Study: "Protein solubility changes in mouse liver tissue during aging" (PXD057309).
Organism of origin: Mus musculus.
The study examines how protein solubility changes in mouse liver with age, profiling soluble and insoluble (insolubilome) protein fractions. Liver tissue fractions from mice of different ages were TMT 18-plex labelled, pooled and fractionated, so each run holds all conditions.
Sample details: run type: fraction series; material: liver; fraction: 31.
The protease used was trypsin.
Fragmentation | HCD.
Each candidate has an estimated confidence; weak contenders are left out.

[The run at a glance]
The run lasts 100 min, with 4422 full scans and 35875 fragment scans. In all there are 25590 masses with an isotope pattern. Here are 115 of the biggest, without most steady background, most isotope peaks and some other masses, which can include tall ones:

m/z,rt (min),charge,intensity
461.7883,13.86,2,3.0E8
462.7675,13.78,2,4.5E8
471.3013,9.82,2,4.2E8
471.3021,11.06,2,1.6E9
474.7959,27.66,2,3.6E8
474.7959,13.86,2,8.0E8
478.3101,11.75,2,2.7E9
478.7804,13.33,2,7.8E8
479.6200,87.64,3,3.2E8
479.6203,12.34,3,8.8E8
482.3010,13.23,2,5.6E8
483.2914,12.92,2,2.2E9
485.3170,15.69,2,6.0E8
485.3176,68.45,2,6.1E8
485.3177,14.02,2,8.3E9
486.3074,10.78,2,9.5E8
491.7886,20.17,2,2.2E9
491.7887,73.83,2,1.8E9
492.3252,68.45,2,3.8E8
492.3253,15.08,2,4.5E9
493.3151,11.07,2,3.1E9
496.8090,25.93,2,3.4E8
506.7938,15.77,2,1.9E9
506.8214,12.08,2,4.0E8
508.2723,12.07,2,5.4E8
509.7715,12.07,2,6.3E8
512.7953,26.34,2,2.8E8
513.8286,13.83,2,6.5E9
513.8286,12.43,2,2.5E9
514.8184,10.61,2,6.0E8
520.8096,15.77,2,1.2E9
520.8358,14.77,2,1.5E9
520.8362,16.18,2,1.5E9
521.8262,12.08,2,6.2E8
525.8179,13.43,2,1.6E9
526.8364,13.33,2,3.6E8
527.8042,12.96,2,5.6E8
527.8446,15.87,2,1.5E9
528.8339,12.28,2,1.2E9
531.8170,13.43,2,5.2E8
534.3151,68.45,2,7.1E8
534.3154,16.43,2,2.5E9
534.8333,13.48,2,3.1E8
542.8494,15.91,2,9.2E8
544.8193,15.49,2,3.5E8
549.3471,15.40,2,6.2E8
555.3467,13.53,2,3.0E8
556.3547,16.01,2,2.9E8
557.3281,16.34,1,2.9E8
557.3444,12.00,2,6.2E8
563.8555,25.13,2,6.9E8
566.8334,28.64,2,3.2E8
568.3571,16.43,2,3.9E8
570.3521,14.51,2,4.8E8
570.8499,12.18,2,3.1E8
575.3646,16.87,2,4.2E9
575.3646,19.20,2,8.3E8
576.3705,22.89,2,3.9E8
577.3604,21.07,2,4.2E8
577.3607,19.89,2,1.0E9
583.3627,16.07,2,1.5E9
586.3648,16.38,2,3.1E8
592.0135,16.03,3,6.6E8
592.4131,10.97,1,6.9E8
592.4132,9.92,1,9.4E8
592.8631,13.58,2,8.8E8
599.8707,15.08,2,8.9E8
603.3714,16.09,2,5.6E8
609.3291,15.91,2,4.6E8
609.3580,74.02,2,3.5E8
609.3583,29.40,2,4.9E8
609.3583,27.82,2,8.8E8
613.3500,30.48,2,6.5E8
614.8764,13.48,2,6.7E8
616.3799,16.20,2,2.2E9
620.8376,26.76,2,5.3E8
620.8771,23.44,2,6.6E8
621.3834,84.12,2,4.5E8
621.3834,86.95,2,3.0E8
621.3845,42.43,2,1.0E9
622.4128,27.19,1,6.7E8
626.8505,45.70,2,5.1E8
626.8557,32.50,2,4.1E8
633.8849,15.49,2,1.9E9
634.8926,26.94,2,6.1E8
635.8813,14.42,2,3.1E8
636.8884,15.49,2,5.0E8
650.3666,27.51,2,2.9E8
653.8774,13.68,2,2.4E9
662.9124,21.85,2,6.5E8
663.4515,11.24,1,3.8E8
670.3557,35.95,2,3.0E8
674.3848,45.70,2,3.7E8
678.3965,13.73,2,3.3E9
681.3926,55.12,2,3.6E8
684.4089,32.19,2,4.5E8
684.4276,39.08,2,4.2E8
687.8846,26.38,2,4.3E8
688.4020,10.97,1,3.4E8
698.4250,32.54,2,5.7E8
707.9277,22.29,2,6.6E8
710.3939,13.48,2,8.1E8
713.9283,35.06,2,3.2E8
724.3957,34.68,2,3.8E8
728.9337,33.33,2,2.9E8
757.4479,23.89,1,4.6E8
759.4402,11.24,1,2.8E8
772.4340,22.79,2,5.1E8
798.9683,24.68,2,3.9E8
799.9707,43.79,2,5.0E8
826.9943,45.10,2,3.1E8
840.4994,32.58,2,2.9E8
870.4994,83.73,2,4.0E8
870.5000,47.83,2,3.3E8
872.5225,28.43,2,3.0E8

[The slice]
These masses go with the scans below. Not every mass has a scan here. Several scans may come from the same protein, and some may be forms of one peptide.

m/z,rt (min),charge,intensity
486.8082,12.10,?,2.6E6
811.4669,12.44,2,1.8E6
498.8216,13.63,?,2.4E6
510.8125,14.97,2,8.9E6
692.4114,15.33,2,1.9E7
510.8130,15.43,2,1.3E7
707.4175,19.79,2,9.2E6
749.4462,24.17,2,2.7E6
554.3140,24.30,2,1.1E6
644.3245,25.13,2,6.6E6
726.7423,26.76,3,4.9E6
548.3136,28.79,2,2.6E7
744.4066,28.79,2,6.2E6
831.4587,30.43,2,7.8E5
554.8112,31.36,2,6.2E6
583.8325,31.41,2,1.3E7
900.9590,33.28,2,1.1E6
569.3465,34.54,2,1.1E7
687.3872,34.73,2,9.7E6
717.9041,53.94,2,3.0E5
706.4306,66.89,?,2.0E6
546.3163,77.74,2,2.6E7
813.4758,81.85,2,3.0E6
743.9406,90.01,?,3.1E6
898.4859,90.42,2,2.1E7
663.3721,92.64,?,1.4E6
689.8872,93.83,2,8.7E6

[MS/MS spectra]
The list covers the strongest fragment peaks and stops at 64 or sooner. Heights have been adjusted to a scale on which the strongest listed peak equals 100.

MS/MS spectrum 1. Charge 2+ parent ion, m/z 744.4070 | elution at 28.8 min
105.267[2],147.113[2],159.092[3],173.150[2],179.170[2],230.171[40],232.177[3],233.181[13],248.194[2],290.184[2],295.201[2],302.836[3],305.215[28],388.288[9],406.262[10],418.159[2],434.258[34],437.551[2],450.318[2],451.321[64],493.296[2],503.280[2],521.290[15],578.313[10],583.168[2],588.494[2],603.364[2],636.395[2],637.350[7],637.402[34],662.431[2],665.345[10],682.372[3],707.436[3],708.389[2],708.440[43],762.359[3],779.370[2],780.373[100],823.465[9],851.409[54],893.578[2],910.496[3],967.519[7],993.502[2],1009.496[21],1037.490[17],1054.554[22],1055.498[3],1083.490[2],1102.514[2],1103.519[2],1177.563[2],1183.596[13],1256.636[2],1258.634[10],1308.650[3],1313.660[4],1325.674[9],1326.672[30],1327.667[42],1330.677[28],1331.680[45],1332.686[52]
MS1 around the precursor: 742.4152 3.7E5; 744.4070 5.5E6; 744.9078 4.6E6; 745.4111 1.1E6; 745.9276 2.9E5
Fragment matches: 451.321 -> y1 +K(+304.21) | 637.402 -> y2 +W | 708.440 -> y3 +A | 823.465 -> y4 +D | 910.496 -> y5 +S | 967.519 -> y6 +G | 1054.554 -> y7 +S | 434.258 -> b1 +(+304.21)-E | 521.290 -> b2 +S | 578.313 -> b3 +G | 665.345 -> b4 +S | 780.373 -> b5 +D | 851.409 -> b6 +A | 1037.490 -> b7 +W | 503.280 -> b2-H2O | 762.359 -> b5-H2O | 406.262 -> a1 | 493.296 -> a2 | 637.350 -> a4 | 1009.496 -> a7 | 159.092 -> imm W | 305.215 -> cleaved tag
Likeliest peptide: (+304.21)-ESGSDAWK(+304.21)
Assignment confidence: 0.99
Protein: Alpha-aminoadipic semialdehyde dehydrogenase (Aldh7a1, Q9DBF1)

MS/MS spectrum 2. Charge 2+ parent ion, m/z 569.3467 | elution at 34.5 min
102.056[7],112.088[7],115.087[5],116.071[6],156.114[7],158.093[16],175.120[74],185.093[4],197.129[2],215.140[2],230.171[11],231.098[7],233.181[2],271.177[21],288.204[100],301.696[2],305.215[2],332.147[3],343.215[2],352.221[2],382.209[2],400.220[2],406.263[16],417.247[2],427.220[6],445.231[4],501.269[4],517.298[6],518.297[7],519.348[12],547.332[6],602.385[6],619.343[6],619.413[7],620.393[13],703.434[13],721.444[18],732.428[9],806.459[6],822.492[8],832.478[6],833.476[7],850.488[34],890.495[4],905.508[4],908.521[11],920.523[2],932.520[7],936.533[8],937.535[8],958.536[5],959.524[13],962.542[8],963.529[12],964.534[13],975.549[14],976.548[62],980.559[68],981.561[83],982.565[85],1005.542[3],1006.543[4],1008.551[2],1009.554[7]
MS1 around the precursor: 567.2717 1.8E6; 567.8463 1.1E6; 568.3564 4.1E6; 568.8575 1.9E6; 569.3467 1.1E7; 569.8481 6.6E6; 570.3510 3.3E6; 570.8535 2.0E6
Fragment matches: 175.120 -> y1 +R | 288.204 -> y2 +L | 417.247 -> y3 +E | 518.297 -> y4 +T | 619.343 -> y5 +T | 732.428 -> y6 +L | 406.263 -> b1 +(+304.21)-T | 519.348 -> b2 +L | 620.393 -> b3 +T | 721.444 -> b4 +T | 850.488 -> b5 +E | 158.093 -> y1-NH3 | 271.177 -> y2-NH3 | 400.220 -> y3-NH3 | 501.269 -> y4-NH3 | 602.385 -> b3-H2O | 703.434 -> b4-H2O | 832.478 -> b5-H2O | 822.492 -> a5 | 332.147 -> internal TTE | 445.231 -> internal LTTE | 102.056 -> imm E | 112.088 -> imm R-NH3 | 305.215 -> cleaved tag
Likeliest peptide: (+304.21)-TLTTELR
Assignment confidence: 0.99
Protein: Trimethyllysine dioxygenase, mitochondrial (Tmlhe, Q91ZE0)

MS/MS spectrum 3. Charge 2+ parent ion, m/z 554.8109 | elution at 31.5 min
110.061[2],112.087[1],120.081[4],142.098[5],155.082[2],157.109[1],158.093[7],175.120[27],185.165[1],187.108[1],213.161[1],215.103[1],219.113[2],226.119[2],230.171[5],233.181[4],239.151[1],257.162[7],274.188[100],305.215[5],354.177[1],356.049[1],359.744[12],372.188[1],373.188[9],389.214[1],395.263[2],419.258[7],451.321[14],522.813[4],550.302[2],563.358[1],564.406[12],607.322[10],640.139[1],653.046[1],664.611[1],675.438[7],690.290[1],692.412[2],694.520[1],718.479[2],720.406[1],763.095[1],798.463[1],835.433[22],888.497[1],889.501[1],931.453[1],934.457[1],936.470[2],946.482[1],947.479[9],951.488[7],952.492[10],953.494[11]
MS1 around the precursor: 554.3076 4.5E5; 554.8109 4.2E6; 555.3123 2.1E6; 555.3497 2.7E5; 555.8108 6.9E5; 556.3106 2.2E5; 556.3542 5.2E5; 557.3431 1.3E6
Fragment matches: 175.120 -> y1 +R | 274.188 -> y2 +V | 389.214 -> y3 +D | 419.258 -> b1 +(+304.21)-N | 550.302 -> b2 +M | 607.322 -> b3 +G | 720.406 -> b4 +I | 835.433 -> b5 +D | 157.109 -> y1-H2O | 158.093 -> y1-NH3 | 257.162 -> y2-NH3 | 372.188 -> y3-NH3 | 692.412 -> a4 | 187.108 -> internal DV-CO | 215.103 -> internal DV | 112.087 -> imm R-NH3 | 305.215 -> cleaved tag
Likeliest peptide: (+304.21)-NMGIDVR
Assignment confidence: 0.99
Protein: Protein arginine methyltransferase NDUFAF7, mitochondrial (Ndufaf7, Q9CWG8)

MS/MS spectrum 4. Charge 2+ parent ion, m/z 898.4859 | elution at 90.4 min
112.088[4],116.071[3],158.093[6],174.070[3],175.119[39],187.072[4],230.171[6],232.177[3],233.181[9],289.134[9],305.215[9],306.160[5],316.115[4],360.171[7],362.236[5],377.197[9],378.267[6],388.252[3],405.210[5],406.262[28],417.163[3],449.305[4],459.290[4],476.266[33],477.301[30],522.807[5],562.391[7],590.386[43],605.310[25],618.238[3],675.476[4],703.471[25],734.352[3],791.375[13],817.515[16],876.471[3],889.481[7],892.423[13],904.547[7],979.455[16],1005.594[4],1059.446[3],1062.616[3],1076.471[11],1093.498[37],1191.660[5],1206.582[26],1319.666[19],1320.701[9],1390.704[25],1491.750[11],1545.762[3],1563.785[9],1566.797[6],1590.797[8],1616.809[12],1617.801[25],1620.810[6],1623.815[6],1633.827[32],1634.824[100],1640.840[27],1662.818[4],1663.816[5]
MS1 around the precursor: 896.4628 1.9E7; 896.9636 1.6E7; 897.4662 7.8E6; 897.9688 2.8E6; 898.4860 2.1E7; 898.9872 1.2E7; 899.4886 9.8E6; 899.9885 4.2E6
Fragment matches: 175.119 -> y1 +R | 306.160 -> y2 +M | 377.197 -> y3 +A | 476.266 -> y4 +V | 605.310 -> y5 +E | 734.352 -> y6 +E | 791.375 -> y7 +G | 892.423 -> y8 +T | 979.455 -> y9 +S | 1093.498 -> y10 +N | 1206.582 -> y11 +I | 1319.666 -> y12 +L | 1390.704 -> y13 +A | 406.262 -> b1 +(+304.21)-T | 477.301 -> b2 +A | 590.386 -> b3 +L | 703.471 -> b4 +I | 817.515 -> b5 +N | 904.547 -> b6 +S | 1005.594 -> b7 +T | 1062.616 -> b8 +G | 1191.660 -> b9 +E | 1320.701 -> b10 +E | 158.093 -> y1-NH3 | 289.134 -> y2-NH3 | 360.171 -> y3-NH3 | 1076.471 -> y10-NH3 | 459.290 -> b2-H2O | 378.267 -> a1 | 449.305 -> a2 | 562.391 -> a3 | 675.476 -> a4 | 889.481 -> precursor-H2O++ | 187.072 -> internal GE | 316.115 -> internal GEE | 417.163 -> internal TGEE | 112.088 -> imm R-NH3 | 305.215 -> cleaved tag
Likeliest peptide: (+304.21)-TALINSTGEEVAMR
Assignment confidence: 0.99
Protein: Prelamin-A/C (Lmna, P48678)

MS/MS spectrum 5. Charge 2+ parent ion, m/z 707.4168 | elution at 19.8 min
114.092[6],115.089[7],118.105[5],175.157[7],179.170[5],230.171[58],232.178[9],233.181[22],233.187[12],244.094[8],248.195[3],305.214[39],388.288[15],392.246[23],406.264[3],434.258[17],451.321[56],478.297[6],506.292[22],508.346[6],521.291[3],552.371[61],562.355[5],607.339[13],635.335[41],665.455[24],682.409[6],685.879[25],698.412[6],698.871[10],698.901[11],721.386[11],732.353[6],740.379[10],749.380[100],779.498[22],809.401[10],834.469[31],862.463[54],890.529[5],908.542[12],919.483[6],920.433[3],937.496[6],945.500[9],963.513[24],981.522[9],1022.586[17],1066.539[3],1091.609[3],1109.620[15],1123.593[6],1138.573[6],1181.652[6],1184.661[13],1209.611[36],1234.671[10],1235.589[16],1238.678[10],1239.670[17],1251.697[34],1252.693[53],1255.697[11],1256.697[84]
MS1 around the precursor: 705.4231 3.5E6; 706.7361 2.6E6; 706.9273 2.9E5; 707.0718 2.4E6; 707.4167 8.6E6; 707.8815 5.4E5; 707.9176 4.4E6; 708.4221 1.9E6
Fragment matches: 451.321 -> y1 +K(+304.21) | 552.371 -> y2 +T | 665.455 -> y3 +I | 779.498 -> y4 +N | 908.542 -> y5 +E | 1022.586 -> y6 +N | 392.246 -> b1 +(+304.21)-S | 506.292 -> b2 +N | 635.335 -> b3 +E | 749.380 -> b4 +N | 862.463 -> b5 +I | 963.513 -> b6 +T | 890.529 -> y5-H2O | 732.353 -> b4-NH3 | 945.500 -> b6-H2O | 478.297 -> a2 | 607.339 -> a3 | 721.386 -> a4 | 834.469 -> a5 | 698.412 -> precursor-H2O++ | 698.901 -> precursor-NH3++ | 244.094 -> internal NE | 305.214 -> cleaved tag
Likeliest peptide: (+304.21)-SNENITK(+304.21)
Assignment confidence: 0.99
Protein: Interferon-induced very large GTPase 1 (Gvin1, Q80SU7)

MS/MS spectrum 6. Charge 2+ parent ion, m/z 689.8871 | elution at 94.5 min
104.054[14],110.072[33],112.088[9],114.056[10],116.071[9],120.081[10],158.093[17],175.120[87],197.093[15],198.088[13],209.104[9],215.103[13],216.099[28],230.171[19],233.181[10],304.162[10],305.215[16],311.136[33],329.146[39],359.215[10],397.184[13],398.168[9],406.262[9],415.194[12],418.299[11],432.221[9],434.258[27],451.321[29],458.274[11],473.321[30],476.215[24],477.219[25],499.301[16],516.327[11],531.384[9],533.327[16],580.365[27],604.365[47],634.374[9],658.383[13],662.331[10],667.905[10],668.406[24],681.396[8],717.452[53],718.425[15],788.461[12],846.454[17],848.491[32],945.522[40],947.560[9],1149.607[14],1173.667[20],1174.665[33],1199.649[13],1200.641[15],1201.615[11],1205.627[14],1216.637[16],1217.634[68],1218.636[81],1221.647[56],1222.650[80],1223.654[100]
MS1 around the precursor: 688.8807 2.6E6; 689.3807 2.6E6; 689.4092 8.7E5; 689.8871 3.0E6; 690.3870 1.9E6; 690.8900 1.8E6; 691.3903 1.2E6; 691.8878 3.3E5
Fragment matches: 175.120 -> y1 +R | 304.162 -> y2 +E | 432.221 -> y3 +Q | 662.331 -> y5 +MV | 846.454 -> y7 +AL | 945.522 -> y8 +V | 434.258 -> b1 +(+304.21)-E | 533.327 -> b2 +V | 604.365 -> b3 +A | 717.452 -> b4 +L | 848.491 -> b5 +M | 947.560 -> b6 +V | 158.093 -> y1-NH3 | 415.194 -> y3-NH3 | 406.262 -> a1 | 104.054 -> imm M | 112.088 -> imm R-NH3 | 305.215 -> cleaved tag
Likeliest peptide: (+304.21)-EVALMVQER
Assignment confidence: 0.90
Protein: Alpha-aminoadipic semialdehyde dehydrogenase (Aldh7a1, Q9DBF1)

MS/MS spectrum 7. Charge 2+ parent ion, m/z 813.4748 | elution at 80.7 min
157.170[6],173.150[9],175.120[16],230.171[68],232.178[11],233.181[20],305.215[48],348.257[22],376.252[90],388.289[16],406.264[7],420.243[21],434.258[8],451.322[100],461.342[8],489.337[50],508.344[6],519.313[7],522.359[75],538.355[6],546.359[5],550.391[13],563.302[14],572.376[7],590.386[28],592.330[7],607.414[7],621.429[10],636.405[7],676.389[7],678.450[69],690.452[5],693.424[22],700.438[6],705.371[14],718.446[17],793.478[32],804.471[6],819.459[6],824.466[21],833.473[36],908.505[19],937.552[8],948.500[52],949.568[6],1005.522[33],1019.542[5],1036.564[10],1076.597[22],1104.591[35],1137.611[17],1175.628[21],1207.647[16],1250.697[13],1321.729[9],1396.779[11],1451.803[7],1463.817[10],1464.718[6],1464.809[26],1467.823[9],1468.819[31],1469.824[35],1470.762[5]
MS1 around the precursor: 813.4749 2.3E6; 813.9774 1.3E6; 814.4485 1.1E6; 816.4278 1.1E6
Fragment matches: 451.322 -> y1 +K(+304.21) | 522.359 -> y2 +A | 621.429 -> y3 +V | 678.450 -> y4 +G | 793.478 -> y5 +D | 908.505 -> y6 +D | 1036.564 -> y7 +Q | 1137.611 -> y8 +T | 1250.697 -> y9 +L | 376.252 -> b1 +(+304.21)-A | 489.337 -> b2 +L | 590.386 -> b3 +T | 718.446 -> b4 +Q | 833.473 -> b5 +D | 948.500 -> b6 +D | 1005.522 -> b7 +G | 1104.591 -> b8 +V | 1175.628 -> b9 +A | 1019.542 -> y7-NH3 | 572.376 -> b3-H2O | 700.438 -> b4-H2O | 348.257 -> a1 | 461.342 -> a2 | 690.452 -> a4 | 1076.597 -> a8 | 804.471 -> precursor-H2O++ | 305.215 -> cleaved tag
Likeliest peptide: (+304.21)-ALTQDDGVAK(+304.21)
Assignment confidence: 0.99
Protein: Complement C3 (C3, P01027)

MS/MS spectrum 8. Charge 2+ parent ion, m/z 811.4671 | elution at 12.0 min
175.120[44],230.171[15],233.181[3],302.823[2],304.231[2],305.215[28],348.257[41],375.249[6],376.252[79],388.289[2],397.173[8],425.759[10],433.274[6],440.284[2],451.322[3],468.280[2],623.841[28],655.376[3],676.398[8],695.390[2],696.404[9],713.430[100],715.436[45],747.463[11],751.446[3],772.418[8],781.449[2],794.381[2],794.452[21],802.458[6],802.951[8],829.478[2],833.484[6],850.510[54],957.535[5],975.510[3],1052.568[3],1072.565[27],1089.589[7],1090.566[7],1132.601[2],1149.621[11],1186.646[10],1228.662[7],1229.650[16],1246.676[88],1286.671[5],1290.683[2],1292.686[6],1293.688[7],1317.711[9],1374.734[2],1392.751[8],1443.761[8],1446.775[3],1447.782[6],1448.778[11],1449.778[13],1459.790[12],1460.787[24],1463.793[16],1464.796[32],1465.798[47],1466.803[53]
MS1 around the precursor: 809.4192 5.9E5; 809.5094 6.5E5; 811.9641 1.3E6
Fragment matches: 175.120 -> y1 +R | 850.510 -> y4 +K(+304.21)QD | 425.759 -> y4++ | 1052.568 -> y6 +SD | 1149.621 -> y7 +P | 1246.676 -> y8 +P | 623.841 -> y8++ | 376.252 -> b1 +(+304.21)-A | 772.418 -> b5 | 833.484 -> y4-NH3 | 1132.601 -> y7-NH3 | 1228.662 -> y8-H2O | 1229.650 -> y8-NH3 | 348.257 -> a1 | 802.458 -> precursor-H2O++ | 802.951 -> precursor-NH3++ | 397.173 -> internal PPSD | 676.398 -> internal DK(+304.21)Q | 829.478 -> internal PPSDK(+304.21) | 957.535 -> internal PPSDK(+304.21)Q | 975.510 -> internal PSDK(+304.21)QD | 305.215 -> cleaved tag
Likeliest peptide: (+304.21)-APPSDK(+304.21)QDR
Assignment confidence: 0.98
Protein: Heat shock 70 kDa protein 4L (Hspa4l, P48722)

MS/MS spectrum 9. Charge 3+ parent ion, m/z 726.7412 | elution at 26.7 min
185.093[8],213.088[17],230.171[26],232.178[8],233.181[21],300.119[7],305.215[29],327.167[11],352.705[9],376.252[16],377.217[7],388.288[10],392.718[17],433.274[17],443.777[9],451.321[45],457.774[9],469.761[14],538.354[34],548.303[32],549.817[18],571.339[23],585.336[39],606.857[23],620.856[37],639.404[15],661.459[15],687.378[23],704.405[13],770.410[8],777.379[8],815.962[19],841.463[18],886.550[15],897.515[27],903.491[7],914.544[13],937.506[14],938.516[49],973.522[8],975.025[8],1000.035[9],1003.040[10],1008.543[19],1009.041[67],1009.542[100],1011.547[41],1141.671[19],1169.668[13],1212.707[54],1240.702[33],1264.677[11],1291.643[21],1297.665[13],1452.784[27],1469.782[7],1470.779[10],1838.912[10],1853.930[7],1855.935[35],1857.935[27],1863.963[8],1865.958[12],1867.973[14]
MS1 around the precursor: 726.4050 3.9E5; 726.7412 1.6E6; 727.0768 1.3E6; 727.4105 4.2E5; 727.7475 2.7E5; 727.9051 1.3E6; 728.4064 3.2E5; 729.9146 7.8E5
Fragment matches: 451.321 -> y1 +K(+304.21) | 538.354 -> y2 +S | 639.404 -> y3 +T | 841.463 -> y5 +DS | 938.516 -> y6 +P | 469.761 -> y6++ | 1264.677 -> y10 | 815.962 -> y13++ +RPL | 433.274 -> b1 +(+304.21)-Q | 548.303 -> b2 +D | 704.405 -> b3 +R | 352.705 -> b3++ | 914.544 -> b5 +PL | 457.774 -> b5++ | 549.817 -> b7++ +PS | 1169.668 -> b8 +A | 585.336 -> b8++ | 1240.702 -> b9 +A | 620.856 -> b9++ | 1452.784 -> b11 +PD | 770.410 -> b12++ +S | 687.378 -> b3-NH3 | 392.718 -> b4-NH3++ | 897.515 -> b5-NH3 | 886.550 -> a5 | 1141.671 -> a8 | 1212.707 -> a9 | 185.093 -> internal PS | 213.088 -> internal PD | 300.119 -> internal PDS | 327.167 -> internal PSAA | 305.215 -> cleaved tag
Likeliest peptide: (+304.21)-QDRPLPSAAPDSTSK(+304.21)
Assignment confidence: 0.99
Protein: Sterol O-acyltransferase 2 (Soat2, O88908)

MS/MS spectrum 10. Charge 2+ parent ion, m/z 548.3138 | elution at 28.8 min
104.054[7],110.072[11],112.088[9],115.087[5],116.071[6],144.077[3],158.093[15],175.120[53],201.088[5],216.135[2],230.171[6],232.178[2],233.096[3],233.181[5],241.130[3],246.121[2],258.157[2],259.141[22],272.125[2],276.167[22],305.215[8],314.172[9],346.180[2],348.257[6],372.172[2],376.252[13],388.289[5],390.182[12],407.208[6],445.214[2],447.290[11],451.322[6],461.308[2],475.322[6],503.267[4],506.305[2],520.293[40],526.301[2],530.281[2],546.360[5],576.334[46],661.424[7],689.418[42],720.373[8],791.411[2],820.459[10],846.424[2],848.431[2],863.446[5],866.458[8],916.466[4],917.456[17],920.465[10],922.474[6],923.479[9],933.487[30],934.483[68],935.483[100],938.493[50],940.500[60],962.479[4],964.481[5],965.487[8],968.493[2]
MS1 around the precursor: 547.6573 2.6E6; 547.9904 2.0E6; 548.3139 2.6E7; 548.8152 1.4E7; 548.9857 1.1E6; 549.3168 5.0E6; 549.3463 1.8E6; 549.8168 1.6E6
Fragment matches: 175.120 -> y1 +R | 276.167 -> y2 +T | 407.208 -> y3 +M | 520.293 -> y4 +L | 720.373 -> y6 +AE | 376.252 -> b1 +(+304.21)-A | 447.290 -> b2 +A | 576.334 -> b3 +E | 689.418 -> b4 +L | 820.459 -> b5 +M | 158.093 -> y1-NH3 | 258.157 -> y2-H2O | 259.141 -> y2-NH3 | 390.182 -> y3-NH3 | 503.267 -> y4-NH3 | 348.257 -> a1 | 661.424 -> a4 | 314.172 -> internal AEL | 346.180 -> internal LMT | 445.214 -> internal AELM | 104.054 -> imm M | 112.088 -> imm R-NH3 | 305.215 -> cleaved tag
Likeliest peptide: (+304.21)-AAELMTR
Assignment confidence: 0.99
Protein: Afadin (Afdn, Q9QZQ1)

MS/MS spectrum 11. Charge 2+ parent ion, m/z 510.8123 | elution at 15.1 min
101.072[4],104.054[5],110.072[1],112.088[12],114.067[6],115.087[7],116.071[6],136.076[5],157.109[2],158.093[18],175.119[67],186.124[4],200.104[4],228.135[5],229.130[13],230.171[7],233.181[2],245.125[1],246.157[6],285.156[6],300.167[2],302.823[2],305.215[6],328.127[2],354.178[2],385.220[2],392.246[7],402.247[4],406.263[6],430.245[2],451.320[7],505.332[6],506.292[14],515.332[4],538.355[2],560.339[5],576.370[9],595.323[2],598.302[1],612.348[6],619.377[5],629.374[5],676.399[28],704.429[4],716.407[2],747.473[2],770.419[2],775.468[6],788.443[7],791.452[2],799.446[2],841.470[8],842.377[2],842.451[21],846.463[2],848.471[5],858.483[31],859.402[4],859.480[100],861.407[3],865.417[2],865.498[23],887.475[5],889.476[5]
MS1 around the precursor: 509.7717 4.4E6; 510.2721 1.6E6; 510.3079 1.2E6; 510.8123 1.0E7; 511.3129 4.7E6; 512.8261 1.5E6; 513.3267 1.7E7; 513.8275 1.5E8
Fragment matches: 175.119 -> y1 +R | 246.157 -> y2 +A | 402.247 -> y4 +GV | 515.332 -> y5 +L | 629.374 -> y6 +N | 392.246 -> b1 +(+304.21)-S | 506.292 -> b2 +N | 619.377 -> b3 +L | 676.399 -> b4 +G | 775.468 -> b5 +V | 157.109 -> y1-H2O | 158.093 -> y1-NH3 | 229.130 -> y2-NH3 | 385.220 -> y4-NH3 | 612.348 -> y6-NH3 | 747.473 -> a5 | 228.135 -> internal GVA | 285.156 -> internal NLG | 112.088 -> imm R-NH3 | 305.215 -> cleaved tag
Likeliest peptide: (+304.21)-SNLGVAR
Assignment confidence: 0.99
Protein: EMILIN-1 (Emilin1, Q99K41)

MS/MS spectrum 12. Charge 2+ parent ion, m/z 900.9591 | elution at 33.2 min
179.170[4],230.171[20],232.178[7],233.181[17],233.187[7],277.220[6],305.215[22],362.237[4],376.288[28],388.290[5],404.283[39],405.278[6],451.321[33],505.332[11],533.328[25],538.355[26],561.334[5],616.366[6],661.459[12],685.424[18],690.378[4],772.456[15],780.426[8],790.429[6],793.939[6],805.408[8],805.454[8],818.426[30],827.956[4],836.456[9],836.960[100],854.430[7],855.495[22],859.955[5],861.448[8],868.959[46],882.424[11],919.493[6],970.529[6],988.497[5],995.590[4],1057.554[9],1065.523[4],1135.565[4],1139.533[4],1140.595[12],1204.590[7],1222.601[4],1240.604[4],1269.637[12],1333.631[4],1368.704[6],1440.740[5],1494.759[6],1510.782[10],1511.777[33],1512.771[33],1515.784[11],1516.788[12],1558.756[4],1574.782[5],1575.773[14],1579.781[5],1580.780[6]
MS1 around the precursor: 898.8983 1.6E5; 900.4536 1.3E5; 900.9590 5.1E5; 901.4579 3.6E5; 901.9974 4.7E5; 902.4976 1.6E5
Fragment matches: 451.321 -> y1 +K(+304.21) | 538.355 -> y2 +S | 685.424 -> y3 +F | 772.456 -> y4 +S | 919.493 -> y5 +M(+15.99) | 404.283 -> b1 +(+304.21)-V | 533.328 -> b2 +E | 882.424 -> b5 +M(+15.99)SD | 855.495 -> y5-CH4SO | 1057.554 -> y7-CH4SO | 1204.590 -> y8-CH4SO | 1333.631 -> y9-CH4SO | 616.366 -> b3-CH4SO | 818.426 -> b5-CH4SO | 376.288 -> a1 | 505.332 -> a2 | 854.430 -> a5 | 868.959 -> precursor-CH4SO++ | 305.215 -> cleaved tag
Likeliest peptide: (+304.21)-VEM(+15.99)SDM(+15.99)SFSK(+304.21)
Assignment confidence: 0.99
Protein: Beta-2-microglobulin (B2m, P01887)

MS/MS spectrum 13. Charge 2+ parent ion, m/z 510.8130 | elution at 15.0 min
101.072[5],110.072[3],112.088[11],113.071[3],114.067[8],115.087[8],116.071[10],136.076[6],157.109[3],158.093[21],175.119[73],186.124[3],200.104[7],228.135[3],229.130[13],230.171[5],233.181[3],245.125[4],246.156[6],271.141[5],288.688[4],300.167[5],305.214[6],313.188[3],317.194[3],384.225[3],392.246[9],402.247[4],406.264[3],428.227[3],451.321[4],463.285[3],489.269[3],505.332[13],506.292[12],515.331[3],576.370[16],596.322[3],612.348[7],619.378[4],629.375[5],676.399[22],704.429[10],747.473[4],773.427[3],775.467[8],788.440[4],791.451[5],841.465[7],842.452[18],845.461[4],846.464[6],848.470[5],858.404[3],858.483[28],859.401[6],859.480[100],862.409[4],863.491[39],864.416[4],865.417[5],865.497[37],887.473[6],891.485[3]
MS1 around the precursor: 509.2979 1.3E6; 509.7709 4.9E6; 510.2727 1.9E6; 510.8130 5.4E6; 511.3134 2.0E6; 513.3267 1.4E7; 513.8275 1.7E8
Fragment matches: 175.119 -> y1 +R | 246.156 -> y2 +A | 317.194 -> y3 +A | 629.375 -> y6 +LAQ | 392.246 -> b1 +(+304.21)-S | 505.332 -> b2 +L | 576.370 -> b3 +A | 704.429 -> b4 +Q | 775.467 -> b5 +A | 157.109 -> y1-H2O | 158.093 -> y1-NH3 | 229.130 -> y2-NH3 | 300.167 -> y3-NH3 | 428.227 -> y4-NH3 | 612.348 -> y6-NH3 | 747.473 -> a5 | 271.141 -> internal AQA | 313.188 -> internal LAQ | 384.225 -> internal LAQA | 101.072 -> imm Q | 112.088 -> imm R-NH3 | 305.214 -> cleaved tag
Likeliest peptide: (+304.21)-SLAQAAR
Assignment confidence: 0.75
Other contenders: (+304.21)-SNLGVAR (confidence 0.10)
More than one sequence is compatible with the scan.
Protein: Talin-1 (Tln1, P26039), if the peptide is right

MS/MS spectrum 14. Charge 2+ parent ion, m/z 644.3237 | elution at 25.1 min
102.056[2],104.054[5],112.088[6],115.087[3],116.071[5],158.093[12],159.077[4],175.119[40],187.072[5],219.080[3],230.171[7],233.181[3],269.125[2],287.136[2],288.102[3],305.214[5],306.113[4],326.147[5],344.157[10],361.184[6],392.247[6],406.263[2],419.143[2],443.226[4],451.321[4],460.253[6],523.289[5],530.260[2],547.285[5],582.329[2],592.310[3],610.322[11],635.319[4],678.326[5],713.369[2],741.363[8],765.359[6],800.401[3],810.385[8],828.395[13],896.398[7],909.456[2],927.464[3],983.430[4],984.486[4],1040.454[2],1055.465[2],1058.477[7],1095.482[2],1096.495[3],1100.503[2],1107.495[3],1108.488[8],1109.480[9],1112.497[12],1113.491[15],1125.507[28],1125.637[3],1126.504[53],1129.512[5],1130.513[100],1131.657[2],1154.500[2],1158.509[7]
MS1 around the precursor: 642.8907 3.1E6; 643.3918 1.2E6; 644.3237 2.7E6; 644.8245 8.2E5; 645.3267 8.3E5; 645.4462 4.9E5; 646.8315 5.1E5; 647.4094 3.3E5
Fragment matches: 175.119 -> y1 +R | 361.184 -> y3 +GE | 460.253 -> y4 +V | 547.285 -> y5 +S | 678.326 -> y6 +M | 765.359 -> y7 +S | 896.398 -> y8 +M | 392.247 -> b1 +(+304.21)-S | 523.289 -> b2 +M | 610.322 -> b3 +S | 741.363 -> b4 +M | 828.395 -> b5 +S | 927.464 -> b6 +V | 984.486 -> b7 +G | 158.093 -> y1-NH3 | 287.136 -> y2-NH3 | 344.157 -> y3-NH3 | 443.226 -> y4-NH3 | 530.260 -> y5-NH3 | 592.310 -> b3-H2O | 810.385 -> b5-H2O | 909.456 -> b6-H2O | 582.329 -> a3 | 713.369 -> a4 | 800.401 -> a5 | 635.319 -> precursor-H2O++ | 288.102 -> internal SMS-H2O | 306.113 -> internal SMS | 102.056 -> imm E | 104.054 -> imm M | 112.088 -> imm R-NH3 | 305.214 -> cleaved tag
Likeliest peptide: (+304.21)-SMSMSVGER
Assignment confidence: 0.99
Protein: Ig kappa chain V-V region MOPC 21 (P01634)

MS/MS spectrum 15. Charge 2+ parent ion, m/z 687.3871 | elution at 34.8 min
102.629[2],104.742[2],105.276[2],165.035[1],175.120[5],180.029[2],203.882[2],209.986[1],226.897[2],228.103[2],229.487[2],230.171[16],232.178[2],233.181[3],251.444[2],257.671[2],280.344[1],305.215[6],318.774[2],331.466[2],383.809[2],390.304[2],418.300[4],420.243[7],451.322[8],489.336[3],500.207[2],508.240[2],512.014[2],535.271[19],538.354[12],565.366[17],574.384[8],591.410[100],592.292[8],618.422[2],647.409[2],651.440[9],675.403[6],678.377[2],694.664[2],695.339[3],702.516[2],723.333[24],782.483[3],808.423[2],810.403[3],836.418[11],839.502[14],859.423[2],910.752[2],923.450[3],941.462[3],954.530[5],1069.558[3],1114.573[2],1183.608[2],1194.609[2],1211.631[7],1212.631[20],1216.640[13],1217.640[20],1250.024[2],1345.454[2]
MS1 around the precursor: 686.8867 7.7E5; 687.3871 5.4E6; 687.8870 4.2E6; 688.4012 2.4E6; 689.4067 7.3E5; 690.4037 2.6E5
Fragment matches: 451.322 -> y1 +K(+304.21) | 538.354 -> y2 +S | 651.440 -> y3 +L | 782.483 -> y4 +M | 839.502 -> y5 +G | 954.530 -> y6 +D | 420.243 -> b1 +(+304.21)-D | 535.271 -> b2 +D | 592.292 -> b3 +G | 723.333 -> b4 +M | 836.418 -> b5 +L | 923.450 -> b6 +S | 695.339 -> a4 | 808.423 -> a5 | 678.377 -> precursor-H2O++ | 305.215 -> cleaved tag
Likeliest peptide: (+304.21)-DDGMLSK(+304.21)
Assignment confidence: 0.99
Protein: Complement C3 (C3, P01027)

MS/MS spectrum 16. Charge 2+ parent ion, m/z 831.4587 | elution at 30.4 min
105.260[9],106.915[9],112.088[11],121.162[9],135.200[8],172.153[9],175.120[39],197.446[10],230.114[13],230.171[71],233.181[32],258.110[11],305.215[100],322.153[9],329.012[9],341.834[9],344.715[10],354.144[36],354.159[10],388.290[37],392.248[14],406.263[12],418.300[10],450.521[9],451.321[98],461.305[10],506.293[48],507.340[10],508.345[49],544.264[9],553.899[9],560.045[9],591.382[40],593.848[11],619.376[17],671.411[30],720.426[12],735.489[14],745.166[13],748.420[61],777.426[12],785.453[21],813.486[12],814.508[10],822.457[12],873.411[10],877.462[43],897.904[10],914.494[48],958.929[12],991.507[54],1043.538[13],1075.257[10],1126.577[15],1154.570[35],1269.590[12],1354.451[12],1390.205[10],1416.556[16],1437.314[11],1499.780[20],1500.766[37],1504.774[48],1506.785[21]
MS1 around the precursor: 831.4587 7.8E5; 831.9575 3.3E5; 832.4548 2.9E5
Fragment matches: 451.321 -> y1 +K(+304.21) | 508.345 -> y2 +G | 671.411 -> y3 +Y | 785.453 -> y4 +N | 914.494 -> y5 +E | 1043.538 -> y6 +E | 392.248 -> b1 +(+304.21)-S | 506.293 -> b2 +N | 619.376 -> b3 +L | 748.420 -> b4 +E | 877.462 -> b5 +E | 991.507 -> b6 +N | 1154.570 -> b7 +Y | 591.382 -> a3 | 720.426 -> a4 | 1126.577 -> a7 | 822.457 -> precursor-H2O++ | 305.215 -> cleaved tag
Likeliest peptide: (+304.21)-SNLEENYGK(+304.21)
Assignment confidence: 0.99
Protein: Interferon-induced very large GTPase 1 (Gvin1, Q80SU7)

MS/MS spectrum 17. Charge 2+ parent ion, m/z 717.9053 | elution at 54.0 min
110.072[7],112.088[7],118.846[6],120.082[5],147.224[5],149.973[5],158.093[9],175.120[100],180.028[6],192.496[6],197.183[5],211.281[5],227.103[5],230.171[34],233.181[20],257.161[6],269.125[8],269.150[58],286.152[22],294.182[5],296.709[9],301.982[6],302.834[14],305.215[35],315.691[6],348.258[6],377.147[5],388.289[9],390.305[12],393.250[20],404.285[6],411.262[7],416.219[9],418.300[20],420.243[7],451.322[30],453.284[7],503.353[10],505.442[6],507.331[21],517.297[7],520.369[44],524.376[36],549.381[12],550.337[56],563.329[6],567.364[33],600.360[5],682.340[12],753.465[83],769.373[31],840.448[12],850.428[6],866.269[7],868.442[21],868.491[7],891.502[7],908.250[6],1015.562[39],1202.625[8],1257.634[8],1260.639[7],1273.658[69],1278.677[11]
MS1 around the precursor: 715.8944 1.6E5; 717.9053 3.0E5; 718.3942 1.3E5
Fragment matches: 175.120 -> y1 +R | 567.364 -> y5 | 753.465 -> y7 +SV | 868.491 -> y8 +D | 1015.562 -> y9 +F | 420.243 -> b1 +(+304.21)-D | 682.340 -> b3 +FD | 769.373 -> b4 +S | 868.442 -> b5 +V | 158.093 -> y1-NH3 | 257.161 -> y2-NH3 | 453.284 -> y4-NH3 | 550.337 -> y5-NH3 | 850.428 -> b5-H2O | 840.448 -> a5 | 294.182 -> internal VPP | 393.250 -> internal VPPV | 112.088 -> imm R-NH3 | 120.082 -> imm F | 305.215 -> cleaved tag
Likeliest peptide: (+304.21)-DFDSVPPVVR
Assignment confidence: 0.80
Protein: Complement C3 (C3, P01027), if the peptide is right

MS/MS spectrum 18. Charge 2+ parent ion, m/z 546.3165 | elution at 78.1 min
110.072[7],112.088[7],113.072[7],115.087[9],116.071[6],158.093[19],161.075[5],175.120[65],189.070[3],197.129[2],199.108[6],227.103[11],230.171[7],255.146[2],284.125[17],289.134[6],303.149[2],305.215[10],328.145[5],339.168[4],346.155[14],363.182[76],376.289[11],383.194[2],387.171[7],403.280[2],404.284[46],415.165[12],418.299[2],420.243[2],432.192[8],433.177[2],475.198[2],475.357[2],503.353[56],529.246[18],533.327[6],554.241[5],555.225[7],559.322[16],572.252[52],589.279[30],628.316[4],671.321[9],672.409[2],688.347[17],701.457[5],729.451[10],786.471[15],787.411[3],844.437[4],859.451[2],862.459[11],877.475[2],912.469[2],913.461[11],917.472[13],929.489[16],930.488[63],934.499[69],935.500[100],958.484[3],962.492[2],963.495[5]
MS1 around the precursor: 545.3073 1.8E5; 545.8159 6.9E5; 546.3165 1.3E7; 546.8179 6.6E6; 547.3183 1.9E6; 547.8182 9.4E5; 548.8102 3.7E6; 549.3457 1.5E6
Fragment matches: 175.120 -> y1 +R | 363.182 -> y3 +GM | 589.279 -> y5 +PE | 688.347 -> y6 +V | 404.284 -> b1 +(+304.21)-V | 503.353 -> b2 +V | 729.451 -> b4 +PE | 786.471 -> b5 +G | 158.093 -> y1-NH3 | 289.134 -> y2-NH3 | 346.155 -> y3-NH3 | 475.198 -> y4-NH3 | 572.252 -> y5-NH3 | 671.321 -> y6-NH3 | 376.289 -> a1 | 475.357 -> a2 | 701.457 -> a4 | 161.075 -> internal GM-CO | 189.070 -> internal GM | 197.129 -> internal VP | 199.108 -> internal PE-CO | 227.103 -> internal PE | 284.125 -> internal PEG | 383.194 -> internal VPEG | 415.165 -> internal PEGM | 112.088 -> imm R-NH3 | 305.215 -> cleaved tag
Likeliest peptide: (+304.21)-VVPEGMR
Assignment confidence: 0.99
Protein: Complement C3 (C3, P01027)

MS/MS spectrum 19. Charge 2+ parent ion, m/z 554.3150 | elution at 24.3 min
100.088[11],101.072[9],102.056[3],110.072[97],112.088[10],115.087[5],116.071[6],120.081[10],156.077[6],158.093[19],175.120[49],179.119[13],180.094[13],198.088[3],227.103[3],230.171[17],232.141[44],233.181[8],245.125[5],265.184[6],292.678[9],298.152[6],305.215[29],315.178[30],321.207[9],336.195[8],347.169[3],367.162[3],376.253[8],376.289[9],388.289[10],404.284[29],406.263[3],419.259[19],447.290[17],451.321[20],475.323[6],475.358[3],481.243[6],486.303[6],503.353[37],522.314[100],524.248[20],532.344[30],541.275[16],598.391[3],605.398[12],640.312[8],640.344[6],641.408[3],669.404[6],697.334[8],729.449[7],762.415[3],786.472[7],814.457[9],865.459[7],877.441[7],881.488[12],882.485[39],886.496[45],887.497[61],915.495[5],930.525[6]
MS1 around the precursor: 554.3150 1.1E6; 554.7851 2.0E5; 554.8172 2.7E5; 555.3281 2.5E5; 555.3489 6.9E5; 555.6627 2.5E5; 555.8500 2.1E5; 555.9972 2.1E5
Against scan 18, this peptide measures about 16.00 Da heavier. Recurring here: scan 18's b1, b2, b4, b5 and y1.
Fragment matches: 175.120 -> y1 +R | 404.284 -> b1 +(+304.21)-V | 503.353 -> b2 +V | 729.449 -> b4 +PE | 786.472 -> b5 +G | 158.093 -> y1-NH3 | 315.178 -> y3-CH4SO | 541.275 -> y5-CH4SO | 640.344 -> y6-CH4SO | 915.495 -> b6-H2O | 376.289 -> a1 | 475.358 -> a2 | 522.314 -> precursor-CH4SO++ | 102.056 -> imm E | 112.088 -> imm R-NH3 | 305.215 -> cleaved tag
Likeliest peptide: (+304.21)-VVPEGM(+15.99)R
Assignment confidence: 0.99
Protein: Complement C3 (C3, P01027)

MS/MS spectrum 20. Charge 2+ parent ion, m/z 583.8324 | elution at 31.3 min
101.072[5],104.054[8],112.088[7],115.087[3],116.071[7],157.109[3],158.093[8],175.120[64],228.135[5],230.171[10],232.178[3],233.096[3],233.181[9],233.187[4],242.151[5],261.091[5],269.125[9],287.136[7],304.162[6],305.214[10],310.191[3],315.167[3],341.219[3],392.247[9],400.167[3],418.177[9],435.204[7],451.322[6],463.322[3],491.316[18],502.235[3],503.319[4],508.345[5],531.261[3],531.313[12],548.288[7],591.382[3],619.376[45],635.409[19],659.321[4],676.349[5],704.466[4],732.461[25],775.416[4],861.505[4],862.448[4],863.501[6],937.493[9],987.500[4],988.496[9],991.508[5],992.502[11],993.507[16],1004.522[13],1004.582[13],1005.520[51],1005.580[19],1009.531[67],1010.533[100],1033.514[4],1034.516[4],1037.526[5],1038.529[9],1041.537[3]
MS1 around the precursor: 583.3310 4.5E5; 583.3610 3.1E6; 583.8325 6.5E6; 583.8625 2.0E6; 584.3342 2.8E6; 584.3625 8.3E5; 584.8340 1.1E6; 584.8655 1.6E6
Fragment matches: 175.120 -> y1 +R | 304.162 -> y2 +E | 435.204 -> y3 +M | 548.288 -> y4 +L | 676.349 -> y5 +Q | 775.416 -> y6 +V | 392.247 -> b1 +(+304.21)-S | 491.316 -> b2 +V | 619.376 -> b3 +Q | 732.461 -> b4 +L | 863.501 -> b5 +M | 157.109 -> y1-H2O | 158.093 -> y1-NH3 | 287.136 -> y2-NH3 | 418.177 -> y3-NH3 | 531.261 -> y4-NH3 | 659.321 -> y5-NH3 | 463.322 -> a2 | 591.382 -> a3 | 704.466 -> a4 | 341.219 -> internal VQL | 502.235 -> internal QLME | 101.072 -> imm Q | 104.054 -> imm M | 112.088 -> imm R-NH3 | 305.214 -> cleaved tag
Likeliest peptide: (+304.21)-SVQLMER
Assignment confidence: 0.99
Protein: Complement C3 (C3, P01027)

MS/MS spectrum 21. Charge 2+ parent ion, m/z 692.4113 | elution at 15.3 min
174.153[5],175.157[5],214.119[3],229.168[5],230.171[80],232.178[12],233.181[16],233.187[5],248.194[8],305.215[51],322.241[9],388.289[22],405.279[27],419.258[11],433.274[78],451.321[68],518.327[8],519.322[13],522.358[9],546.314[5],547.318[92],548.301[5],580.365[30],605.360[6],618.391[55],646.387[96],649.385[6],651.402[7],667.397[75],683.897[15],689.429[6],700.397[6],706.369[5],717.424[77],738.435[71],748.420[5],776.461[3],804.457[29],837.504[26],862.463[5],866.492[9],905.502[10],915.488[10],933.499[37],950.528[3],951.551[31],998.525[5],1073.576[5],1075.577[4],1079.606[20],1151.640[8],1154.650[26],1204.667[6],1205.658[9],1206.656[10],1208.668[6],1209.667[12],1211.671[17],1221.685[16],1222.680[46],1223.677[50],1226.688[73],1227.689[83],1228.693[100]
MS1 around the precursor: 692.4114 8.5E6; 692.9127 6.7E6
Fragment matches: 451.321 -> y1 +K(+304.21) | 580.365 -> y2 +E | 667.397 -> y3 +S | 738.435 -> y4 +A | 837.504 -> y5 +V | 419.258 -> y5++ | 951.551 -> y6 +N | 433.274 -> b1 +(+304.21)-Q | 547.318 -> b2 +N | 646.387 -> b3 +V | 717.424 -> b4 +A | 804.457 -> b5 +S | 933.499 -> b6 +E | 649.385 -> y3-H2O | 700.397 -> b4-NH3 | 915.488 -> b6-H2O | 405.279 -> a1 | 519.322 -> a2 | 618.391 -> a3 | 689.429 -> a4 | 776.461 -> a5 | 905.502 -> a6 | 683.897 -> precursor-NH3++ | 214.119 -> internal NV | 305.215 -> cleaved tag
Likeliest peptide: (+304.21)-QNVASEK(+304.21)
Assignment confidence: 0.99
Protein: Brefeldin A-inhibited guanine nucleotide-exchange protein 1 (Arfgef1, G3X9K3)

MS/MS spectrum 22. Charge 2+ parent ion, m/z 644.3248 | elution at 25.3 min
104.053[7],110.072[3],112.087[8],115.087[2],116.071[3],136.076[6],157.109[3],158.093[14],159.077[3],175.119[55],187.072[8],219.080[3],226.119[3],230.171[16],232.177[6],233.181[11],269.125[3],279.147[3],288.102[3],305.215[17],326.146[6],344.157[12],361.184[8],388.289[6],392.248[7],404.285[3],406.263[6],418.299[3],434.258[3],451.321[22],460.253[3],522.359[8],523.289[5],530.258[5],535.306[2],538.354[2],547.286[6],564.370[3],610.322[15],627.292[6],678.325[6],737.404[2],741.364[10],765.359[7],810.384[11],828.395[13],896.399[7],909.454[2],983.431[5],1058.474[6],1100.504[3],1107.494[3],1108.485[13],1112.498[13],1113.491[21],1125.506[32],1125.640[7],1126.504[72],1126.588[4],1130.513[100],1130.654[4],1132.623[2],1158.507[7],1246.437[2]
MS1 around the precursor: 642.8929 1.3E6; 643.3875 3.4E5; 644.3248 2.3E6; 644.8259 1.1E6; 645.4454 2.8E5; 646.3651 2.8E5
The same precursor as scan 14 and at about the same time. Recurring here: that scan's b5, y1, y3, y4, y5, y6, y7 and y8.
Fragment matches: 175.119 -> y1 +R | 361.184 -> y3 +GE | 460.253 -> y4 +V | 547.286 -> y5 +S | 678.325 -> y6 +M | 765.359 -> y7 +S | 896.399 -> y8 +M | 392.248 -> b1 +(+304.21)-S | 523.289 -> b2 +M | 610.322 -> b3 +S | 741.364 -> b4 +M | 828.395 -> b5 +S | 157.109 -> y1-H2O | 158.093 -> y1-NH3 | 344.157 -> y3-NH3 | 530.258 -> y5-NH3 | 810.384 -> b5-H2O | 909.454 -> b6-H2O | 104.053 -> imm M | 112.087 -> imm R-NH3 | 305.215 -> cleaved tag
Likeliest peptide: (+304.21)-SMSMSVGER
Assignment confidence: 0.99
Protein: Ig kappa chain V-V region MOPC 21 (P01634)

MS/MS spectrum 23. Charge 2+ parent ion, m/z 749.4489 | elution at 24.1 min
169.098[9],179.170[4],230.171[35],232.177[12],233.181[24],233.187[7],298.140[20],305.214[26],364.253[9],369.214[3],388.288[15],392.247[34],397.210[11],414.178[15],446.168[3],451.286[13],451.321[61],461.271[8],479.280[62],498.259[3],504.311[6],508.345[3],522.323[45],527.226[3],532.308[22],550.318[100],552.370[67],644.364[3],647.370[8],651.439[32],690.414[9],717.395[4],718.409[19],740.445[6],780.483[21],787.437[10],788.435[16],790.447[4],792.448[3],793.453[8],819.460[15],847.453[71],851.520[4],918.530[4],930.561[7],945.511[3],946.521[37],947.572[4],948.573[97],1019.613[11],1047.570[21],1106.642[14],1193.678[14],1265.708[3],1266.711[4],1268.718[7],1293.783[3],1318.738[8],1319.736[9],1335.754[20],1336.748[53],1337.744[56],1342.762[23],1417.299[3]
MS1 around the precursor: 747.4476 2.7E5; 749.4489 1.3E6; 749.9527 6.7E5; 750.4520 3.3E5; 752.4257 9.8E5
Fragment matches: 451.321 -> y1 +K(+304.21) | 552.370 -> y2 +T | 651.439 -> y3 +V | 780.483 -> y4 +E | 851.520 -> y5 +A | 948.573 -> y6 +P | 1019.613 -> y7 +A | 1106.642 -> y8 +S | 392.247 -> b1 +(+304.21)-S | 479.280 -> b2 +S | 550.318 -> b3 +A | 647.370 -> b4 +P | 718.409 -> b5 +A | 847.453 -> b6 +E | 946.521 -> b7 +V | 1047.570 -> b8 +T | 930.561 -> y6-H2O | 461.271 -> b2-H2O | 532.308 -> b3-H2O | 364.253 -> a1 | 451.286 -> a2 | 522.323 -> a3 | 690.414 -> a5 | 819.460 -> a6 | 918.530 -> a7 | 740.445 -> precursor-H2O++ | 169.098 -> internal AP | 298.140 -> internal PAE | 397.210 -> internal PAEV | 498.259 -> internal PAEVT | 305.214 -> cleaved tag
Likeliest peptide: (+304.21)-SSAPAEVTK(+304.21)
Assignment confidence: 0.99
Protein: Endothelin receptor type B (Ednrb, P48302)

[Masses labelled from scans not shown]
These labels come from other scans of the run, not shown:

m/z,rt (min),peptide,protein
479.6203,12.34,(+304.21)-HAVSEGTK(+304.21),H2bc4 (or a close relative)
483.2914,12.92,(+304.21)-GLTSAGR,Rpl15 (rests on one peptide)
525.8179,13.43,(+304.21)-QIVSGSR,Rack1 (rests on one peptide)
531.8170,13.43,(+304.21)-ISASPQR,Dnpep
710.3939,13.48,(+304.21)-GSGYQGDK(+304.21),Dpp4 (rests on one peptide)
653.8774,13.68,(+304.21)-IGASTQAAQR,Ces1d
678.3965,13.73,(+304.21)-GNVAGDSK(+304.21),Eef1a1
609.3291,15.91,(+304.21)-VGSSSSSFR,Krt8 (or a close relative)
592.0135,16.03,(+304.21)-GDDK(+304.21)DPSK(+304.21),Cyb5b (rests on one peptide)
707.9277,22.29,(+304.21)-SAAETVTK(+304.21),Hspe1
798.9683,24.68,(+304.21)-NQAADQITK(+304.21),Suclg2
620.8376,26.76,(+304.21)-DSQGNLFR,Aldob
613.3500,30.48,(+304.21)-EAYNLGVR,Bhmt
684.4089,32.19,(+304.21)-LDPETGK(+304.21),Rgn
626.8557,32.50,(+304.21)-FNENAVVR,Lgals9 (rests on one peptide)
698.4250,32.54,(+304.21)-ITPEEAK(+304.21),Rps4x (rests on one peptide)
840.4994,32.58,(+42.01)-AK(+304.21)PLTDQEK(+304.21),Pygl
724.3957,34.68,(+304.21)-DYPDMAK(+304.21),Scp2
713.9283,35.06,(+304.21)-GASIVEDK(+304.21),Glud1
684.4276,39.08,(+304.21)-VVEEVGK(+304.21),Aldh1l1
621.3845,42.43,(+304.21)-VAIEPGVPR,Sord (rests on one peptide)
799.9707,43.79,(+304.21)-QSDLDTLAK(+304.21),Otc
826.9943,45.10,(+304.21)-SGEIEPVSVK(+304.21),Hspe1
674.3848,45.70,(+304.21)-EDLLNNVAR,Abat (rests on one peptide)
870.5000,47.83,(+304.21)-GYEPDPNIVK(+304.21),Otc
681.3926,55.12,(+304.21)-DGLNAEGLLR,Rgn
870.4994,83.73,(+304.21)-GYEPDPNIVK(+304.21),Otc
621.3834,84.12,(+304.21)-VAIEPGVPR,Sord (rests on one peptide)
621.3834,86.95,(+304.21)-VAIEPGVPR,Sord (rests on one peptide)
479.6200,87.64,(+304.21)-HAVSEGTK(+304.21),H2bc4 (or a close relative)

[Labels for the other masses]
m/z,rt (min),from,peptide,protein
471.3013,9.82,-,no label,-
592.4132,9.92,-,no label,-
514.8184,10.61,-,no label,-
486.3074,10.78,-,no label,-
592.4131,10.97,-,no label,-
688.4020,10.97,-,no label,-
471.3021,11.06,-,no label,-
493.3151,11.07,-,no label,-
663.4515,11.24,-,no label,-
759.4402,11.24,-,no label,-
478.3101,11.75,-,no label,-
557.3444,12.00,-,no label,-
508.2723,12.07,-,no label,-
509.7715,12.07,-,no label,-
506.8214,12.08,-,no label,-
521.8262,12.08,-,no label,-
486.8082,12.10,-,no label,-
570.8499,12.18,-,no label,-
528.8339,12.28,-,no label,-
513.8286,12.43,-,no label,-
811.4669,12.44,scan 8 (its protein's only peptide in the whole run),(+304.21)-APPSDK(+304.21)QDR,Hspa4l (rests on one peptide)
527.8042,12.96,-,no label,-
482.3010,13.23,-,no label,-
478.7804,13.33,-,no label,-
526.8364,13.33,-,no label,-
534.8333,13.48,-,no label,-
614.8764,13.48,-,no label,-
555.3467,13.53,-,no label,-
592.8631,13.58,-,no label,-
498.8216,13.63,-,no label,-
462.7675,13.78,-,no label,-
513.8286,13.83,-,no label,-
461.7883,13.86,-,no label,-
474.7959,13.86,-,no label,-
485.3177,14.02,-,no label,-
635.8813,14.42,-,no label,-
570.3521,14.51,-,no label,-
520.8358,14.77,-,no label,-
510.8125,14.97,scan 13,(+304.21)-SLAQAAR (uncertain),"Tln1, if the peptide is right"
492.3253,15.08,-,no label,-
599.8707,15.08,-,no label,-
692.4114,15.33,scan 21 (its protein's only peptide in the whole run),(+304.21)-QNVASEK(+304.21),Arfgef1 (rests on one peptide)
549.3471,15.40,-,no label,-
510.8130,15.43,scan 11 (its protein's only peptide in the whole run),(+304.21)-SNLGVAR,Emilin1 (rests on one peptide)
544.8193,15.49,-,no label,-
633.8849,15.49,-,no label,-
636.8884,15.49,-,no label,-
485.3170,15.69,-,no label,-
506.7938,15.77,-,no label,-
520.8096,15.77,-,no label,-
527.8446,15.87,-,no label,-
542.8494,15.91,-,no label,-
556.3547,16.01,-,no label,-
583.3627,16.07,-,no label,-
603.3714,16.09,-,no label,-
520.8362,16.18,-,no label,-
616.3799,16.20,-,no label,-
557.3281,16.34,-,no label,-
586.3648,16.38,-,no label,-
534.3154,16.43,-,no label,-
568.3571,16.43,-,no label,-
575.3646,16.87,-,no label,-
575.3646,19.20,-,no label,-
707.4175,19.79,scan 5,(+304.21)-SNENITK(+304.21),Gvin1
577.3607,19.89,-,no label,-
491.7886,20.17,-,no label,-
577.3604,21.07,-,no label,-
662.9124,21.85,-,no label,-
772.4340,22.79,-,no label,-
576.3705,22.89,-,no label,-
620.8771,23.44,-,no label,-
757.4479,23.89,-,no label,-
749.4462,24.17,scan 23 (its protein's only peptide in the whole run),(+304.21)-SSAPAEVTK(+304.21),Ednrb (rests on one peptide)
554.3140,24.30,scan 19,(+304.21)-VVPEGM(+15.99)R,C3
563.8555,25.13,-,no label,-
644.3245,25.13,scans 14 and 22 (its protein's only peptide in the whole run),(+304.21)-SMSMSVGER,Ig kappa chain V-V region MOPC 21 (P01634) (rests on one peptide)
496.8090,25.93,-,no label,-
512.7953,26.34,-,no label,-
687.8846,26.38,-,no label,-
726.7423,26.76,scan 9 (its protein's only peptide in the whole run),(+304.21)-QDRPLPSAAPDSTSK(+304.21),Soat2 (rests on one peptide)
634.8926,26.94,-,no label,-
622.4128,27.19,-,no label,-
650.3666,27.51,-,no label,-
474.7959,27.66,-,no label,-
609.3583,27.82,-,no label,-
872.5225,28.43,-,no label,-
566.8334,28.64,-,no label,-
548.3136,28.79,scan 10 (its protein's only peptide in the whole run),(+304.21)-AAELMTR,Afdn (rests on one peptide)
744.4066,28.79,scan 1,(+304.21)-ESGSDAWK(+304.21),Aldh7a1
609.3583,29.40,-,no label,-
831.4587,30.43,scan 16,(+304.21)-SNLEENYGK(+304.21),Gvin1
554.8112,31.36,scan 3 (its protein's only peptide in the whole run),(+304.21)-NMGIDVR,Ndufaf7 (rests on one peptide)
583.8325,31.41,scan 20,(+304.21)-SVQLMER,C3
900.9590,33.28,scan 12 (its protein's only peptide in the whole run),(+304.21)-VEM(+15.99)SDM(+15.99)SFSK(+304.21),B2m (rests on one peptide)
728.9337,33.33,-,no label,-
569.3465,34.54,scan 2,(+304.21)-TLTTELR,Tmlhe
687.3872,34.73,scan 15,(+304.21)-DDGMLSK(+304.21),C3
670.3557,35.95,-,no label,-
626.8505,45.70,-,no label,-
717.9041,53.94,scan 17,(+304.21)-DFDSVPPVVR (uncertain),"C3, if the peptide is right"
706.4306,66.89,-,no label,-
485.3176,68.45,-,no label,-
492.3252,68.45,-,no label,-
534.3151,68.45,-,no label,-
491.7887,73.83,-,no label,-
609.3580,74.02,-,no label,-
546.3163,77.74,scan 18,(+304.21)-VVPEGMR,C3
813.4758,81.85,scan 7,(+304.21)-ALTQDDGVAK(+304.21),C3
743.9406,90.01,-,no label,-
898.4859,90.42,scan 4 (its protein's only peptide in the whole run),(+304.21)-TALINSTGEEVAMR,Lmna (rests on one peptide)
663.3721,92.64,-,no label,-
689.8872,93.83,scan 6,(+304.21)-EVALMVQER,Aldh7a1

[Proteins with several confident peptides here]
- Scans 1 and 6: 2 peptides of Alpha-aminoadipic semialdehyde dehydrogenase (Aldh7a1, Q9DBF1). These scans cover residues 281-289 and 507-514 of its 539 residues.
- Scans 5 and 16: 2 peptides of Interferon-induced very large GTPase 1 (Gvin1, Q80SU7). These scans cover residues 851-857 and 2393-2401 of its 2427 residues.
- Scans 7, 15, 18, 19 and 20: 4 peptides of Complement C3 (C3, P01027). These scans cover residues 399-408, 671-677, 931-937 and 1498-1504 of its 1663 residues. Scan 17 may belong here too.